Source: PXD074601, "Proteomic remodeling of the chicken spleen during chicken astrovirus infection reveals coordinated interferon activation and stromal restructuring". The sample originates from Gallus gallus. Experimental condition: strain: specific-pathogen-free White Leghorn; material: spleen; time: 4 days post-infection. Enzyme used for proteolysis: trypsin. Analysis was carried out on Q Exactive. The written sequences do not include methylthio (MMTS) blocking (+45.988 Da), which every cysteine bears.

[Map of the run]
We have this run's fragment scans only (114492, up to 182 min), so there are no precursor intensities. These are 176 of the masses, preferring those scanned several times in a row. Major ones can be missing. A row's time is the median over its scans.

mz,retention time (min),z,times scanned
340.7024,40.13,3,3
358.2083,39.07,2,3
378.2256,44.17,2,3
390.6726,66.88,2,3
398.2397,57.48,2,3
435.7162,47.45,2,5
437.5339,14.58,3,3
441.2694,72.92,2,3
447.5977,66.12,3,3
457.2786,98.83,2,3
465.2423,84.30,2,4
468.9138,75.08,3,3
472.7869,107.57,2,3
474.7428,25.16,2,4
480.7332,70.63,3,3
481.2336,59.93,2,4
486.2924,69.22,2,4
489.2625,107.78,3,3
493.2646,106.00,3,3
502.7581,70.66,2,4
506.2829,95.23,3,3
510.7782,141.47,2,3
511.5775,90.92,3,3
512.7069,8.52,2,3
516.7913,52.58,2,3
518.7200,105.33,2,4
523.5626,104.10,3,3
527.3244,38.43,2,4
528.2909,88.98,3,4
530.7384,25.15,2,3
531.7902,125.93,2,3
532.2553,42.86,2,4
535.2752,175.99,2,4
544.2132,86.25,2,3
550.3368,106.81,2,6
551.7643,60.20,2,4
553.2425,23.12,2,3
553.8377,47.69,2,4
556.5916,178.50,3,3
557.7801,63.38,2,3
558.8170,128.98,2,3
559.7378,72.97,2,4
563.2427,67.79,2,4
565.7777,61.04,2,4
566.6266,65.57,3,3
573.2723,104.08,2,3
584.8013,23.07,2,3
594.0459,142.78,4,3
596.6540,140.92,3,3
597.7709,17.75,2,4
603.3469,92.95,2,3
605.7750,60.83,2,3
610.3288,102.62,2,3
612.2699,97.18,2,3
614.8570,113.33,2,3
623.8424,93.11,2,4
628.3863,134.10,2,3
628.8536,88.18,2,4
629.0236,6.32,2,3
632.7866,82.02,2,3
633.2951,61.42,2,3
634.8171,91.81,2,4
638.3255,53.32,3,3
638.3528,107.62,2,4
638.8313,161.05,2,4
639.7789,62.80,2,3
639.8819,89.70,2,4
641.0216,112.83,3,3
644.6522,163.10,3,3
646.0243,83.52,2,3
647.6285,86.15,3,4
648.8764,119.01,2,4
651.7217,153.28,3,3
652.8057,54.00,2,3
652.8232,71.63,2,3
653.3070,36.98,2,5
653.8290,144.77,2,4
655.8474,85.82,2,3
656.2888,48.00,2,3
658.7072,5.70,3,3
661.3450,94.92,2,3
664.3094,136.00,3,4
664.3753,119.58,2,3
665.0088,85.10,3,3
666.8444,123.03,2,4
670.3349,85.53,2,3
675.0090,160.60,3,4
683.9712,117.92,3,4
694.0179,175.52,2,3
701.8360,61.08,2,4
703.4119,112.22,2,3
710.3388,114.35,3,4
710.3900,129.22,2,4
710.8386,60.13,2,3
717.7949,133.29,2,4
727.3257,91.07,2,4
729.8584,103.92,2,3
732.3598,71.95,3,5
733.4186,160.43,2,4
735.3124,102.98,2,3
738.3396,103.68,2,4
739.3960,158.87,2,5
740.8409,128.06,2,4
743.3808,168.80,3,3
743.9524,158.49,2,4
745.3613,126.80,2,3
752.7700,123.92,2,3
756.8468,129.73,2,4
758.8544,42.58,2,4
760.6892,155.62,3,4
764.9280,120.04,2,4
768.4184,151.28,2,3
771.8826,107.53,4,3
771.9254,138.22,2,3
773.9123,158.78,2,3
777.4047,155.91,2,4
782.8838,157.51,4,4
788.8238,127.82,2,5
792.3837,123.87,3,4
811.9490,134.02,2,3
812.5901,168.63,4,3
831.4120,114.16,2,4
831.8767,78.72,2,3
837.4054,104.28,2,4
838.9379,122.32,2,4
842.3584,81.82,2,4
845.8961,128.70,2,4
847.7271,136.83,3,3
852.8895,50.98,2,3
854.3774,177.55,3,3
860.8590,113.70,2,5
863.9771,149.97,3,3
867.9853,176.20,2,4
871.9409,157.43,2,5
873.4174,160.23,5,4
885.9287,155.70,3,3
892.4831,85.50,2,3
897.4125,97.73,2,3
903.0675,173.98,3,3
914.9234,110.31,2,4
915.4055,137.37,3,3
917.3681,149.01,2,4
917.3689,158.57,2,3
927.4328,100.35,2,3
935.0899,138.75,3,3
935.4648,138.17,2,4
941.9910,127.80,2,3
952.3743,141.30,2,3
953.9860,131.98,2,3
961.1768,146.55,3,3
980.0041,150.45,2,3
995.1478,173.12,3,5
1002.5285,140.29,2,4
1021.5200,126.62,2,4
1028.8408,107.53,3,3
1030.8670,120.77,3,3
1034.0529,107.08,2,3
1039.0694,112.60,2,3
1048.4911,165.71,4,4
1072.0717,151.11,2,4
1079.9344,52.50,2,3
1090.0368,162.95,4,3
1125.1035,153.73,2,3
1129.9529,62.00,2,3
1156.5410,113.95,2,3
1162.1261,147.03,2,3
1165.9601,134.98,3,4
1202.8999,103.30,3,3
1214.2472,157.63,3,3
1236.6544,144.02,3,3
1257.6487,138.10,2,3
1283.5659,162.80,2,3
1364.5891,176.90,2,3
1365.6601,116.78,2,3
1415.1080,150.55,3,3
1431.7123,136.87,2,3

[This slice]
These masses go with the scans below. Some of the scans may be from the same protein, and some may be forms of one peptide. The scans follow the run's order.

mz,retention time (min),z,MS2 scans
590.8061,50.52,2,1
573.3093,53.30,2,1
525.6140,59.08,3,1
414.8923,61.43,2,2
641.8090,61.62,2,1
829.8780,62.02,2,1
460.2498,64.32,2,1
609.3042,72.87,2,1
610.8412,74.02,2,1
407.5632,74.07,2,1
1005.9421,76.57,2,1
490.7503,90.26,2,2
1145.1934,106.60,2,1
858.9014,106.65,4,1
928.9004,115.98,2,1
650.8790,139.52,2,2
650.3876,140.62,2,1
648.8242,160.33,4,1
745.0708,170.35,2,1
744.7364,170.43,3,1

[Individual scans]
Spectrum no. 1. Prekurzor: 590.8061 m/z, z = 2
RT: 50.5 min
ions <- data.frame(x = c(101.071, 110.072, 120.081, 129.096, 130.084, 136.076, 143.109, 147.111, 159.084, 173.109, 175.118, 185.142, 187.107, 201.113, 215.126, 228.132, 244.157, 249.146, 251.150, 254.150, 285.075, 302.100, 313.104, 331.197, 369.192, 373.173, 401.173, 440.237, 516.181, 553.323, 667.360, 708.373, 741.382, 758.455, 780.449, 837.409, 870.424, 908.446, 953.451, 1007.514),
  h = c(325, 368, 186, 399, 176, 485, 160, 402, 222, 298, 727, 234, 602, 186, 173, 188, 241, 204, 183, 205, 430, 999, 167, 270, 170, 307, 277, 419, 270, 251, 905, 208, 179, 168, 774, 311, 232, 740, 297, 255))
Explained peaks: [(175.118, "y1"), (369.192, "y3"), (440.237, "y4"), (553.323, "y5"), (667.360, "y6"), (780.449, "y7"), (302.100, "b3"), (401.173, "b4"), (741.382, "b7"), (373.173, "a4"), (110.072, "Imm-H")]
Peptide: ADDVINIAGHR
Confidence: secure, 99%
Source protein: Acyl-CoA synthetase short-chain family member 3, mitochondrial (ACSS3, A0A8V0YE50)

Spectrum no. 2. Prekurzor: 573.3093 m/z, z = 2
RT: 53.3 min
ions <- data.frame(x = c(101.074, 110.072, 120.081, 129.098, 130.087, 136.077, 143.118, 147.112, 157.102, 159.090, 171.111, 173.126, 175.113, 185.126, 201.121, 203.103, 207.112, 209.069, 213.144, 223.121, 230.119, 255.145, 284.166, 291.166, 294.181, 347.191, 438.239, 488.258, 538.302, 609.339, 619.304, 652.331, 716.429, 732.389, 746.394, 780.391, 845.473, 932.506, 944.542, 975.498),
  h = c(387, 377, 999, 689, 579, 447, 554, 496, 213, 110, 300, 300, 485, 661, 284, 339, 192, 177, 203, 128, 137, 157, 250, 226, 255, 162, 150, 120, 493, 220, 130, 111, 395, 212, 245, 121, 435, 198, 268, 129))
Explained peaks: [(147.112, "y1"), (294.181, "y2"), (538.302, "y4"), (609.339, "y5"), (746.394, "y6"), (975.498, "y8"), (488.258, "y8++"), (171.111, "b2"), (130.087, "y1-NH3"), (143.118, "a2"), (110.072, "Imm-H"), (120.081, "Imm-F")]
Peptide: AVTQHAPFFK
Confidence: secure, 99%
Source protein: Thioredoxin-dependent peroxide reductase, mitochondrial (PRDX3, A0A8V0XEE4)

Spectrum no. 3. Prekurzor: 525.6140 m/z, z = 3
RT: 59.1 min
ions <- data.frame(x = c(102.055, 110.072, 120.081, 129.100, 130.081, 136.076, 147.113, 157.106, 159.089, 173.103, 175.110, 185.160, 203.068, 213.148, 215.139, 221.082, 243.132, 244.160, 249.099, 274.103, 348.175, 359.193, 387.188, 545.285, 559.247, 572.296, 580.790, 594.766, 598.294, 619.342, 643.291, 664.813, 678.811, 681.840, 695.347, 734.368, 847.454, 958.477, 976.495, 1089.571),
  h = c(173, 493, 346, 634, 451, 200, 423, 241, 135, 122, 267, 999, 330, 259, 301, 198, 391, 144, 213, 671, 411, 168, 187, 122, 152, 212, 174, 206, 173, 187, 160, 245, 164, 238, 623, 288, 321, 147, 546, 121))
Explained peaks: [(147.113, "y1"), (619.342, "y5"), (734.368, "y6"), (847.454, "y7"), (976.495, "y8"), (1089.571, "y9"), (681.840, "y12++"), (958.477, "y8-H2O"), (572.296, "y10-NH3++"), (274.103, "internal-SDA"), (387.188, "internal-LSDA"), (102.055, "Imm-E")]
Peptide: VLSDAIEIDKENTK
Confidence: secure, 99%
Source protein: Pre-mRNA-processing factor 39 (FAM179B, A0A3Q2U6Y4)

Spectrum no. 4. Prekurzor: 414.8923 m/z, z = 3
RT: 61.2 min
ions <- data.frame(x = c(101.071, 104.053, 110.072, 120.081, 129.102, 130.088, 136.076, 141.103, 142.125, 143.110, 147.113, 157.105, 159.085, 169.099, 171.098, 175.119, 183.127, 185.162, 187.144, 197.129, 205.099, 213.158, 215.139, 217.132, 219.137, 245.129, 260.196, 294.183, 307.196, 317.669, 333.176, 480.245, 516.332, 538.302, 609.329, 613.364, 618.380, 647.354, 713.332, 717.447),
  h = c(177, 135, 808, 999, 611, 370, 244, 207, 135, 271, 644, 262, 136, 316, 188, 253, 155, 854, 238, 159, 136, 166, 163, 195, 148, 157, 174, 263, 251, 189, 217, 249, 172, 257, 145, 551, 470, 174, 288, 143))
Compared with scan 2, the neutral mass is about 97.05 Da heavier. Shared peaks include that scan's y1, y2, y4 and y5.
Explained peaks: [(147.113, "y1"), (294.183, "y2"), (538.302, "y4"), (609.329, "y5"), (169.099, "b2"), (317.669, "b6++"), (129.102, "y1-H2O"), (130.088, "y1-NH3"), (480.245, "b5-NH3"), (141.103, "a2"), (101.071, "Imm-Q"), (110.072, "Imm-H"), (120.081, "Imm-F")]
Peptide: PAVTQHAPFFK
Confidence: secure, 99%
Source protein: Thioredoxin-dependent peroxide reductase, mitochondrial (PRDX3, A0A8V0XEE4)

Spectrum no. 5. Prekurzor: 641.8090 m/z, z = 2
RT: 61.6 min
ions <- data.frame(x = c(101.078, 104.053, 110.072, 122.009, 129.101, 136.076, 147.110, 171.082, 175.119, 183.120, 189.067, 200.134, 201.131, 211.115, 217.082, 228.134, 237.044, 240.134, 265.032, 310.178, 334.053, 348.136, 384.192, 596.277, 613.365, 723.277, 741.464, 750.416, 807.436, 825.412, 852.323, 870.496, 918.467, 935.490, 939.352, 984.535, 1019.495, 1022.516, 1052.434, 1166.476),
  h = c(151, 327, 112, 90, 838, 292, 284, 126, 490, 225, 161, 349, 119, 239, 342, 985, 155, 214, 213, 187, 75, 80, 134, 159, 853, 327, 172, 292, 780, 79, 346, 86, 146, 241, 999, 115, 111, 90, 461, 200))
Explained peaks: [(175.119, "y1"), (750.416, "y6"), (807.436, "y7"), (935.490, "y8"), (217.082, "b2"), (918.467, "y8-NH3"), (104.053, "Imm-M"), (136.076, "Imm-Y")]
Peptide: TDMQGPYTTLR
Confidence: secure, 99%
Source protein: Sorbin and SH3 domain containing 2 (SORBS2, A0A8V0Z6P7)

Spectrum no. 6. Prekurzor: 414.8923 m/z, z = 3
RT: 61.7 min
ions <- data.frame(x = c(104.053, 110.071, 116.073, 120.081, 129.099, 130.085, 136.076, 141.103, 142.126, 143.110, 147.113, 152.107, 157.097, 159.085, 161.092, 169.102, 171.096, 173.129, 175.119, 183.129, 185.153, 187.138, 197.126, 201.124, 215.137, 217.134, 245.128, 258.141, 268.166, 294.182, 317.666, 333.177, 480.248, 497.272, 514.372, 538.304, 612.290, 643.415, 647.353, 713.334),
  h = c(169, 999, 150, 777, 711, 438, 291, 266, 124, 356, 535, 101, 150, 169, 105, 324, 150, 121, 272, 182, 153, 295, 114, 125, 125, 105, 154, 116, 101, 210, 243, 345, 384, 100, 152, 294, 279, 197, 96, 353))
Same precursor as scan 4. Shared peaks include scan 4's b6++, y1, y2 and y4.
Explained peaks: [(147.113, "y1"), (294.182, "y2"), (538.304, "y4"), (268.166, "b3"), (497.272, "b5"), (317.666, "b6++"), (130.085, "y1-NH3"), (480.248, "b5-NH3"), (141.103, "a2"), (173.129, "internal-VT-CO"), (201.124, "internal-VT"), (217.134, "internal-PF-CO"), (245.128, "internal-PF"), (110.071, "Imm-H"), (120.081, "Imm-F")]
Peptide: PAVTQHAPFFK
Confidence: secure, 99%
Source protein: Thioredoxin-dependent peroxide reductase, mitochondrial (PRDX3, A0A8V0XEE4)

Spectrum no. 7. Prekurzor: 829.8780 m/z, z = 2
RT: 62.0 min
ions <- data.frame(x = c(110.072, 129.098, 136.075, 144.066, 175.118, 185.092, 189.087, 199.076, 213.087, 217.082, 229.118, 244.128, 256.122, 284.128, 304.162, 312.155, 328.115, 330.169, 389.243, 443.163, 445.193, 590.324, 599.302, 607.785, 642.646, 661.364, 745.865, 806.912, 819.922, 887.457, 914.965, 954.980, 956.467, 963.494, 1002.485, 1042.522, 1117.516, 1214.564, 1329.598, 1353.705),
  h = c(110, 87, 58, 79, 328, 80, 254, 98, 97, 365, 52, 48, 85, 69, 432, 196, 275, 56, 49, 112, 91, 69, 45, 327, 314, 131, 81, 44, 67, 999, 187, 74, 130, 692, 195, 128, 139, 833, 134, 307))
Explained peaks: [(175.118, "y1"), (590.324, "y5"), (661.364, "y6"), (887.457, "y8"), (1002.485, "y9"), (1117.516, "y10"), (1214.564, "y11"), (607.785, "y11++"), (1329.598, "y12"), (217.082, "b2"), (330.169, "b3"), (445.193, "b4"), (312.155, "b3-H2O"), (189.087, "a2"), (185.092, "internal-DP-CO"), (213.087, "internal-DP"), (229.118, "internal-LD"), (328.115, "internal-DPD")]
Peptide: DTLDPDDPEANSTIR
Confidence: secure, 99%
Source protein: Pre-mRNA-processing factor 39 (FAM179B, A0A3Q2U6Y4)

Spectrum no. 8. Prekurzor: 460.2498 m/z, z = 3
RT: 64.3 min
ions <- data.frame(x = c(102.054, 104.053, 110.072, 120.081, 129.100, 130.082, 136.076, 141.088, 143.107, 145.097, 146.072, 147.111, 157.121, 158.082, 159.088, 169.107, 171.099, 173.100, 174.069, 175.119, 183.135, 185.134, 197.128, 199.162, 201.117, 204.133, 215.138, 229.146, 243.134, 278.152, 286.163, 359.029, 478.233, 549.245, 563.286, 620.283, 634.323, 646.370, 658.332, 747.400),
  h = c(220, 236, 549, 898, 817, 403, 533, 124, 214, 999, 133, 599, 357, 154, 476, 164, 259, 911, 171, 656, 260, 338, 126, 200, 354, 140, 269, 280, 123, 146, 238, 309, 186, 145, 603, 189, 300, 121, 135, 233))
Explained peaks: nothing assigned
Peptide: no reliable match

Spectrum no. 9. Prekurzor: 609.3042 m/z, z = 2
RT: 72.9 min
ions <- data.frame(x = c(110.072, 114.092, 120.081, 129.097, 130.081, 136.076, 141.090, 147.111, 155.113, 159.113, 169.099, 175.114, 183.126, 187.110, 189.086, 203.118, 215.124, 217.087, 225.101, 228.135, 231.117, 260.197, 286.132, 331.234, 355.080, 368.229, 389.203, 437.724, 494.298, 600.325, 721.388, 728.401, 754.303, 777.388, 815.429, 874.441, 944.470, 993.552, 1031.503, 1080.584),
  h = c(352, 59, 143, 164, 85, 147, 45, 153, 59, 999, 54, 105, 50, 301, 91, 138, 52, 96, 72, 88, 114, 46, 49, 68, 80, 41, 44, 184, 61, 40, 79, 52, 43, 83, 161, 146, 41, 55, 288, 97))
Explained peaks: [(147.111, "y1"), (260.197, "y2"), (331.234, "y3"), (494.298, "y4"), (728.401, "y6"), (815.429, "y7"), (944.470, "y8"), (1031.503, "y9"), (187.110, "b2"), (169.099, "b2-H2O"), (159.113, "a2"), (120.081, "Imm-F"), (136.076, "Imm-Y")]
Peptide: SVSESSFYAIK
Confidence: secure, 99%
Source protein: Pre-mRNA-processing factor 39 (FAM179B, A0A3Q2U6Y4)

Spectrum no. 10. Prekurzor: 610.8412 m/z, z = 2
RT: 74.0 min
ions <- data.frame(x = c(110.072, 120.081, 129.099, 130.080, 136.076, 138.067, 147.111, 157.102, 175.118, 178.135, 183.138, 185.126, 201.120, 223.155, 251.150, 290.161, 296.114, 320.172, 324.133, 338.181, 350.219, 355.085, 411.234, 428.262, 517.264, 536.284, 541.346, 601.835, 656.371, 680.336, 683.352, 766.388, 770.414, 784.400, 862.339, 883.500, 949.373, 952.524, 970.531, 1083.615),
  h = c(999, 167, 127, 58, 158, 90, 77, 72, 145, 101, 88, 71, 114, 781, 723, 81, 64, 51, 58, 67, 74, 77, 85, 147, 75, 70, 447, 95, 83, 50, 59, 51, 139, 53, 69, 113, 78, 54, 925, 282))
Explained peaks: [(175.118, "y1"), (428.262, "y4"), (541.346, "y5"), (656.371, "y6"), (770.414, "y7"), (883.500, "y8"), (970.531, "y9"), (1083.615, "y10"), (251.150, "b2"), (338.181, "b3"), (680.336, "b6"), (411.234, "y4-NH3"), (952.524, "y9-H2O"), (320.172, "b3-H2O"), (223.155, "a2"), (601.835, "parent-H2O++"), (110.072, "Imm-H")]
Peptide: HLSINDLPVGR
Confidence: secure, 99%
Source protein: Thioredoxin-dependent peroxide reductase, mitochondrial (PRDX3, A0A8V0XEE4)
Looks chimeric with: LVHADFTPSSGSTYACK/3 at m/z 610.61, with b3 350.219, b5 536.284, b6 683.352, b7 784.400, y8 862.339, y9 949.373

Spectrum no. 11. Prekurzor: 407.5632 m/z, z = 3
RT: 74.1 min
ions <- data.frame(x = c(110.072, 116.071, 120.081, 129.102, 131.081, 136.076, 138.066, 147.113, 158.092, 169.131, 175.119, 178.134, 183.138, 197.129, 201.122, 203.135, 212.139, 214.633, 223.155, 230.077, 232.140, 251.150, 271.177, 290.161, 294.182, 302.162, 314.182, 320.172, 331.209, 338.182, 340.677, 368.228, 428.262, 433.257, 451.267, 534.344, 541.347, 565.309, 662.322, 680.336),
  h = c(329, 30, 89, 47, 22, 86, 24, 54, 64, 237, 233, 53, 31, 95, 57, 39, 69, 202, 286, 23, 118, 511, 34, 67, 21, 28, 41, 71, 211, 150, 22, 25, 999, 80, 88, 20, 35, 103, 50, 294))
The same neutral mass as scan 10, in a different charge state and at about the same time. The peaks in common include that scan's b2, b3, b6, y1, y4 and y5.
Explained peaks: [(175.119, "y1"), (232.140, "y2"), (331.209, "y3"), (428.262, "y4"), (214.633, "y4++"), (541.347, "y5"), (271.177, "y5++"), (251.150, "b2"), (338.182, "b3"), (451.267, "b4"), (565.309, "b5"), (680.336, "b6"), (158.092, "y1-NH3"), (314.182, "y3-NH3"), (320.172, "b3-H2O"), (433.257, "b4-H2O"), (662.322, "b6-H2O"), (223.155, "a2"), (197.129, "internal-PV"), (201.122, "internal-LS"), (230.077, "internal-ND"), (110.072, "Imm-H")]
Peptide: HLSINDLPVGR
Confidence: secure, 99%
Source protein: Thioredoxin-dependent peroxide reductase, mitochondrial (PRDX3, A0A8V0XEE4)

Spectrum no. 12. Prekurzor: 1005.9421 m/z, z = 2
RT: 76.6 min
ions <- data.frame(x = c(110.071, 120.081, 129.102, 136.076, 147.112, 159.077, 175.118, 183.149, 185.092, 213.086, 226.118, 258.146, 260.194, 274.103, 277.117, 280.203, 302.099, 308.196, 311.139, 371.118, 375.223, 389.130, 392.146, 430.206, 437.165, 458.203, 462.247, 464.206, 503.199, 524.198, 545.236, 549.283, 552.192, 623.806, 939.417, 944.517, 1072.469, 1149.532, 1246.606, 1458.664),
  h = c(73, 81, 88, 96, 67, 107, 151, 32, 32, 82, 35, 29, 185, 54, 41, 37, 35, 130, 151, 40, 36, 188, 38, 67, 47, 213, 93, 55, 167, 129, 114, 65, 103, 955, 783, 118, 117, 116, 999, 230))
Explained peaks: [(175.118, "y1"), (464.206, "y4"), (939.417, "y8"), (1246.606, "y11"), (623.806, "y11++"), (159.077, "b2"), (274.103, "b3"), (389.130, "b4"), (552.192, "b5"), (371.118, "b4-H2O"), (524.198, "a5"), (185.092, "internal-PD-CO"), (213.086, "internal-PD"), (226.118, "internal-PQ"), (302.099, "internal-ADD"), (308.196, "internal-PPI"), (136.076, "Imm-Y")]
Peptide: SADDYPDPPIPQSYSSDR with an M+1 precursor
Confidence: secure, 99%
Source protein: Sorbin and SH3 domain containing 2 (SORBS2, A0A8V0Z6P7)

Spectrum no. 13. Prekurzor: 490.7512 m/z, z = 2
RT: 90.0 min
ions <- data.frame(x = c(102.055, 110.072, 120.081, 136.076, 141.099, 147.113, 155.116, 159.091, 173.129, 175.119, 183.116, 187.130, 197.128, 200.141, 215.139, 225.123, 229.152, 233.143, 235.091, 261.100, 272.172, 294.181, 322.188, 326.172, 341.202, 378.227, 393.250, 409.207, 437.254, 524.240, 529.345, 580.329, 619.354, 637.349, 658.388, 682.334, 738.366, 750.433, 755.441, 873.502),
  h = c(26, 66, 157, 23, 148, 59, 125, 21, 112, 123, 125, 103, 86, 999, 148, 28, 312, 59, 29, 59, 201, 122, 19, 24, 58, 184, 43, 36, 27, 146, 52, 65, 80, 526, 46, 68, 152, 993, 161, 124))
Explained peaks: [(147.113, "y1"), (294.181, "y2"), (409.207, "y3"), (524.240, "y4"), (738.366, "y6"), (225.123, "b2-H2O"), (326.172, "b3-H2O"), (102.055, "a1"), (215.139, "a2"), (120.081, "Imm-F")]
Peptide: ELTLDDFK
Confidence: secure, 99%
Source protein: Thioredoxin-dependent peroxide reductase, mitochondrial (PRDX3, A0A8V0XEE4)

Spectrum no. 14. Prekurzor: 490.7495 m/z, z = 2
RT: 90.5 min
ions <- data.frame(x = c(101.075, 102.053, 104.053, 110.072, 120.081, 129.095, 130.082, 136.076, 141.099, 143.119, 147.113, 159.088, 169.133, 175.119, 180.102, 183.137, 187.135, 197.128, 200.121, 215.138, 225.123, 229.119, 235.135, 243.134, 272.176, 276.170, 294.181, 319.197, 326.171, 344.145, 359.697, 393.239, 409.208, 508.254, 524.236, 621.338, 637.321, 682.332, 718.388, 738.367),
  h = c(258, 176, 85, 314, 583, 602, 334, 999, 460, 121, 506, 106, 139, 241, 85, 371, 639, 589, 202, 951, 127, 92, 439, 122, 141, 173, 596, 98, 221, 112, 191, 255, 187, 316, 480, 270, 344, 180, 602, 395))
Same precursor as scan 13. The peaks in common include scan 13's y1, y2, y3, y4 and y6.
Explained peaks: [(147.113, "y1"), (294.181, "y2"), (409.208, "y3"), (524.236, "y4"), (637.321, "y5"), (738.367, "y6"), (243.134, "b2"), (276.170, "y2-H2O"), (225.123, "b2-H2O"), (326.171, "b3-H2O"), (102.053, "a1"), (215.138, "a2"), (344.145, "internal-LDD"), (120.081, "Imm-F")]
Peptide: ELTLDDFK
Confidence: secure, 99%
Source protein: Thioredoxin-dependent peroxide reductase, mitochondrial (PRDX3, A0A8V0XEE4)

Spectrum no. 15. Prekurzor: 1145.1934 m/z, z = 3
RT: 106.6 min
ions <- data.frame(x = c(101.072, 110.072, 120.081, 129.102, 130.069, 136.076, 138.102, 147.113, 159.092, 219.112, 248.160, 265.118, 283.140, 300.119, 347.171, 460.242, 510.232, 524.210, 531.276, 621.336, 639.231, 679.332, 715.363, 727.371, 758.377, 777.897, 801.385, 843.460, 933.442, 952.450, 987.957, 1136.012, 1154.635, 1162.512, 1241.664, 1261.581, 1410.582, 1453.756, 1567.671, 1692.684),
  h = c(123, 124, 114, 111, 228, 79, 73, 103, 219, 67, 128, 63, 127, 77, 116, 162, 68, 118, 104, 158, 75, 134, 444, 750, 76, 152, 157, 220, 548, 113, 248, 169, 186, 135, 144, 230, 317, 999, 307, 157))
Explained peaks: [(147.113, "y1"), (531.276, "y5"), (715.363, "y7"), (843.460, "y8"), (1154.635, "y11"), (1241.664, "y12"), (621.336, "y12++"), (1453.756, "y14"), (727.371, "y14++"), (777.897, "y15++"), (219.112, "b2"), (347.171, "b3"), (510.232, "b4"), (1162.512, "b10"), (1261.581, "b11"), (1410.582, "b12"), (129.102, "y1-H2O"), (300.119, "internal-PDS"), (101.072, "Imm-Q"), (110.072, "Imm-H"), (120.081, "Imm-F"), (136.076, "Imm-Y"), (159.092, "Imm-W")]
Peptide: AFQYVETHGEVCPAN[+0.9840]WTPDSPTIKPSPEASK
Confidence: favoured, 75%
Not ruled out: AFQYVETHGEVCPANWTPDSPTIKPSPEASK with an M+1 precursor (outside chance, 10%)
Source protein: Thioredoxin-dependent peroxide reductase, mitochondrial (PRDX3, A0A8V0XEE4)

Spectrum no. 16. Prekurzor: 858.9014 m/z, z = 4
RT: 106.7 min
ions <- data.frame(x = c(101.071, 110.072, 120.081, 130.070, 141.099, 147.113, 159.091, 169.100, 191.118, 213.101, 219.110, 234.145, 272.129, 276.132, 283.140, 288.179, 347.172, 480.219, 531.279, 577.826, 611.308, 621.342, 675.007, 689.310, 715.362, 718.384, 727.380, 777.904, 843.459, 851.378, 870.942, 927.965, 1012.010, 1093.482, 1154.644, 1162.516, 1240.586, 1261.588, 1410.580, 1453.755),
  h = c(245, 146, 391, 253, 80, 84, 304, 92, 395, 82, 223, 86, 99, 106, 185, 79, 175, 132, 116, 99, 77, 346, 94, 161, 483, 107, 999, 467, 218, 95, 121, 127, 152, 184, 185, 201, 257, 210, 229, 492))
Explained peaks: [(147.113, "y1"), (234.145, "y2"), (531.279, "y5"), (715.362, "y7"), (843.459, "y8"), (1154.644, "y11"), (577.826, "y11++"), (621.342, "y12++"), (1453.755, "y14"), (727.380, "y14++"), (777.904, "y15++"), (870.942, "y16++"), (927.965, "y17++"), (1012.010, "y19++"), (675.007, "y19+++"), (219.110, "b2"), (347.172, "b3"), (1162.516, "b10"), (1261.588, "b11"), (1410.580, "b12"), (480.219, "b8-NH3++"), (191.118, "a2"), (276.132, "internal-FQ"), (283.140, "internal-PAN"), (611.308, "internal-PDSPTI"), (101.071, "Imm-Q"), (110.072, "Imm-H"), (120.081, "Imm-F"), (159.091, "Imm-W")]
Peptide: AFQYVETHGEVCPANWTPDSPTIKPSPEASK
Confidence: secure, 99%
Source protein: Thioredoxin-dependent peroxide reductase, mitochondrial (PRDX3, A0A8V0XEE4)

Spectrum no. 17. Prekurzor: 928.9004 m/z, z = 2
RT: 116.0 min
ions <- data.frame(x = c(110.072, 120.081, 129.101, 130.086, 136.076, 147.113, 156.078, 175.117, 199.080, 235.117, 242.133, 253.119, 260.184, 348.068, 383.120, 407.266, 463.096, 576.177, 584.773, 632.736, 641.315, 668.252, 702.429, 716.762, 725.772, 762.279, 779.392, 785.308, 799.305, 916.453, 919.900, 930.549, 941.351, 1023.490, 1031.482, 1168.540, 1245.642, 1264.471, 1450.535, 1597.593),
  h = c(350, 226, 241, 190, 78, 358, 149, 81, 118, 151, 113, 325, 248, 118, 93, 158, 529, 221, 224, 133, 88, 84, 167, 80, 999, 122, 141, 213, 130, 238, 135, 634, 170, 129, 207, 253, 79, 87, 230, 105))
Explained peaks: nothing assigned
Peptide: unidentified

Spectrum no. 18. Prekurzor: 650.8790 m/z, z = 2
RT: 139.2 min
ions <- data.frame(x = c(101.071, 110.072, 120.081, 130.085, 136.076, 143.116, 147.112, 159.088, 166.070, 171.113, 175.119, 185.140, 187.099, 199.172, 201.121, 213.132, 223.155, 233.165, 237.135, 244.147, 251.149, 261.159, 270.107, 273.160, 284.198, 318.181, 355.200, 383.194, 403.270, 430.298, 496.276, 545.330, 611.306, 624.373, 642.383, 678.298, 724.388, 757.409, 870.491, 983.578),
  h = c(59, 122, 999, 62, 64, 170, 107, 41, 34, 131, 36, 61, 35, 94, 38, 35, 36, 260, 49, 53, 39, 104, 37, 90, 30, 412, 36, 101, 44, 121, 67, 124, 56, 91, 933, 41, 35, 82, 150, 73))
Explained peaks: [(147.112, "y1"), (430.298, "y4"), (545.330, "y5"), (642.383, "y6"), (757.409, "y7"), (870.491, "y8"), (983.578, "y9"), (171.113, "b2"), (318.181, "b3"), (130.085, "y1-NH3"), (143.116, "a2"), (233.165, "internal-LF-CO"), (261.159, "internal-LF"), (270.107, "internal-PN[+0.9840]G"), (284.198, "internal-GII"), (383.194, "internal-PN[+0.9840]GI"), (496.276, "internal-PN[+0.9840]GII"), (120.081, "Imm-F")]
Peptide: GLFIIDPN[+0.9840]GIIK
Confidence: secure, 99%
Source protein: Thioredoxin-dependent peroxide reductase, mitochondrial (PRDX3, A0A8V0XEE4)

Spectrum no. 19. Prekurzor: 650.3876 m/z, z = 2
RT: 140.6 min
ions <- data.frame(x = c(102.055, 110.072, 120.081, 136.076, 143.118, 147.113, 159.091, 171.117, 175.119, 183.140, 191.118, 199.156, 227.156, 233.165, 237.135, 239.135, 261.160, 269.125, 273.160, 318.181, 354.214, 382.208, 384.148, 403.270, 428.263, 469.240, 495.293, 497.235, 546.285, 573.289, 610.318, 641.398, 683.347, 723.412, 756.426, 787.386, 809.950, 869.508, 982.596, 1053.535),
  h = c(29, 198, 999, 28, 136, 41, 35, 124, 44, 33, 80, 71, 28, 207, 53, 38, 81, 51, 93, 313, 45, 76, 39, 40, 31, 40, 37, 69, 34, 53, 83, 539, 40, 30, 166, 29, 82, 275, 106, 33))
Relative to scan 18, the neutral mass is about 0.98 Da lighter. Recurring here: scan 18's b3 and y1. Shifted by that mass: that scan's y6 to 641.398, y8 to 869.508, y9 to 982.596.
Explained peaks: [(147.113, "y1"), (641.398, "y6"), (869.508, "y8"), (982.596, "y9"), (318.181, "b3"), (756.426, "b7"), (143.118, "a2"), (233.165, "internal-LF-CO"), (261.160, "internal-LF"), (269.125, "internal-PNG"), (382.208, "internal-PNGI"), (495.293, "internal-PNGII"), (120.081, "Imm-F")]
Peptide: GLFIIDPNGIIK
Confidence: probable, 90%
Source protein: Thioredoxin-dependent peroxide reductase, mitochondrial (PRDX3, A0A8V0XEE4)

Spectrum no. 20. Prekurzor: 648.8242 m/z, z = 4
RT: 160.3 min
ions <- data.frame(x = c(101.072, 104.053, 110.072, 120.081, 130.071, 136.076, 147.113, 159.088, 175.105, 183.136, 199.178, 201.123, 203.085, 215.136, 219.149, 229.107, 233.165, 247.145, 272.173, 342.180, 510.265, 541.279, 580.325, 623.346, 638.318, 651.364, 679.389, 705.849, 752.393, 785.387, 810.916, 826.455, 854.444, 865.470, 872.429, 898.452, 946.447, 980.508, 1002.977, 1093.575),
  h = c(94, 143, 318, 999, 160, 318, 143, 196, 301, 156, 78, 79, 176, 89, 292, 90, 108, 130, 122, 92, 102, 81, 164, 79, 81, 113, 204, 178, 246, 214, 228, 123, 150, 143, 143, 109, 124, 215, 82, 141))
Explained peaks: [(147.113, "y1"), (638.318, "y6"), (785.387, "y7"), (898.452, "y8"), (946.447, "y16++"), (1002.977, "y17++"), (247.145, "b2"), (201.123, "y2-NH3"), (219.149, "a2"), (342.180, "internal-LNN"), (110.072, "Imm-H"), (120.081, "Imm-F")]
Peptide: VFLNNLCPRPEIDHIFSEFGAK
Confidence: probable, 90%
Source protein: 1-phosphatidylinositol 4,5-bisphosphate phosphodiesterase (PLCB1, A0A1D5NZL7)

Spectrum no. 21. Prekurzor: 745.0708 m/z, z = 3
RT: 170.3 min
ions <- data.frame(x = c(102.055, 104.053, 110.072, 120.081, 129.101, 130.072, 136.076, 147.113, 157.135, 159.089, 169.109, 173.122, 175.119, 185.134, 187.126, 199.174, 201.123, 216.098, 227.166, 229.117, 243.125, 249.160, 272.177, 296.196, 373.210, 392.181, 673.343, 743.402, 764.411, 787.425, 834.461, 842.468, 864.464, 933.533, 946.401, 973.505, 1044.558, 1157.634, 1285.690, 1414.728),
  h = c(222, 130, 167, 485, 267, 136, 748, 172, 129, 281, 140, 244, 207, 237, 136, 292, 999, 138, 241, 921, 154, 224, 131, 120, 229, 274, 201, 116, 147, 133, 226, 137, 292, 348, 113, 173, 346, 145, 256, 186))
Explained peaks: [(147.113, "y1"), (373.210, "y3"), (743.402, "y6"), (842.468, "y7"), (973.505, "y8"), (1044.558, "y9"), (1157.634, "y10"), (1285.690, "y12"), (1414.728, "y13"), (764.411, "y14++"), (864.464, "y16++"), (229.117, "b2"), (392.181, "b3"), (129.101, "y1-H2O"), (201.123, "a2"), (102.055, "Imm-E"), (104.053, "Imm-M"), (136.076, "Imm-Y")]
Peptide: VEYISLLEGALAMVQNKPEK with an M+1 precursor
Confidence: secure, 99%
Source protein: Acyl-CoA synthetase short-chain family member 3, mitochondrial (ACSS3, A0A8V0YE50)

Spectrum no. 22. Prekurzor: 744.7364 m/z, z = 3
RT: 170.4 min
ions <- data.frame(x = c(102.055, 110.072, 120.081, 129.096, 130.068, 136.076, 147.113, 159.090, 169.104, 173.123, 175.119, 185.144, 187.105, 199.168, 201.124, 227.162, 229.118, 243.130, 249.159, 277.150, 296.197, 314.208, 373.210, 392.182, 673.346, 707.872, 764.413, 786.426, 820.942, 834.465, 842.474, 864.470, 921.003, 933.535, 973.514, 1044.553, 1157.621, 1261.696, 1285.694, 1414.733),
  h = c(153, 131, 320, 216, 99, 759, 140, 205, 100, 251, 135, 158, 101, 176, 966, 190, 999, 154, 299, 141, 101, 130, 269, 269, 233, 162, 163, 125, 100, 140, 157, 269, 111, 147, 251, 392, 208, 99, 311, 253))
Explained peaks: [(147.113, "y1"), (373.210, "y3"), (187.105, "y3++"), (842.474, "y7"), (973.514, "y8"), (1044.553, "y9"), (1285.694, "y12"), (1414.733, "y13"), (707.872, "y13++"), (764.413, "y14++"), (864.470, "y16++"), (229.118, "b2"), (392.182, "b3"), (130.068, "y2-NH3++"), (201.124, "a2"), (296.197, "internal-ISL-H2O"), (314.208, "internal-ISL"), (102.055, "Imm-E"), (136.076, "Imm-Y")]
Peptide: VEYISLLEGALAMVQNKPEK
Confidence: secure, 99%
Source protein: Acyl-CoA synthetase short-chain family member 3, mitochondrial (ACSS3, A0A8V0YE50)

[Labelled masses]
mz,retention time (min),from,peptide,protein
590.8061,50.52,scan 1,ADDVINIAGHR,ACSS3
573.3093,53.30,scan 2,AVTQHAPFFK,PRDX3
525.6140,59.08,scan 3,VLSDAIEIDKENTK,FAM179B
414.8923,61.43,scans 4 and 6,PAVTQHAPFFK,PRDX3
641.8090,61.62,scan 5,TDMQGPYTTLR,SORBS2
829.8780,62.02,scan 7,DTLDPDDPEANSTIR,FAM179B
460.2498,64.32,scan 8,unknown,-
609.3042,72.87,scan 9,SVSESSFYAIK,FAM179B
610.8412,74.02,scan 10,HLSINDLPVGR,PRDX3
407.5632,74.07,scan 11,HLSINDLPVGR,PRDX3
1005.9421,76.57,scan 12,SADDYPDPPIPQSYSSDR with an M+1 precursor,SORBS2
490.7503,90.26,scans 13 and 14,ELTLDDFK,PRDX3
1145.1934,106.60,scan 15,AFQYVETHGEVCPAN[+0.9840]WTPDSPTIKPSPEASK (uncertain),PRDX3
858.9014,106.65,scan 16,AFQYVETHGEVCPANWTPDSPTIKPSPEASK,PRDX3
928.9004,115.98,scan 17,unknown,-
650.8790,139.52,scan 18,GLFIIDPN[+0.9840]GIIK,PRDX3
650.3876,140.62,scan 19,GLFIIDPNGIIK,PRDX3
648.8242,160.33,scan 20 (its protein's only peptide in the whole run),VFLNNLCPRPEIDHIFSEFGAK,PLCB1 (rests on one peptide)
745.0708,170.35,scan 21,VEYISLLEGALAMVQNKPEK with an M+1 precursor,ACSS3
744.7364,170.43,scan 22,VEYISLLEGALAMVQNKPEK,ACSS3

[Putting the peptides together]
- Scans 1, 21 and 22: 2 peptides of Acyl-CoA synthetase short-chain family member 3, mitochondrial (ACSS3, A0A8V0YE50). These scans cover residues 231-250 and 554-564 of its 685 residues.
- Scans 2, 4, 6, 10, 11, 13, 14, 15, 16, 18 and 19: 6 peptides of Thioredoxin-dependent peroxide reductase, mitochondrial (PRDX3, A0A8V0XEE4). These scans cover residues 93-103, 114-121, 215-237 and 248-278 of its 286 residues.
- Scans 3, 7 and 9: 3 peptides of Pre-mRNA-processing factor 39 (FAM179B, A0A3Q2U6Y4). These scans cover residues 187-201, 499-509 and 527-540 of its 680 residues.
- Scans 5 and 12: 2 peptides of Sorbin and SH3 domain containing 2 (SORBS2, A0A8V0Z6P7). These scans cover residues 385-395 and 1104-1121 of its 1201 residues.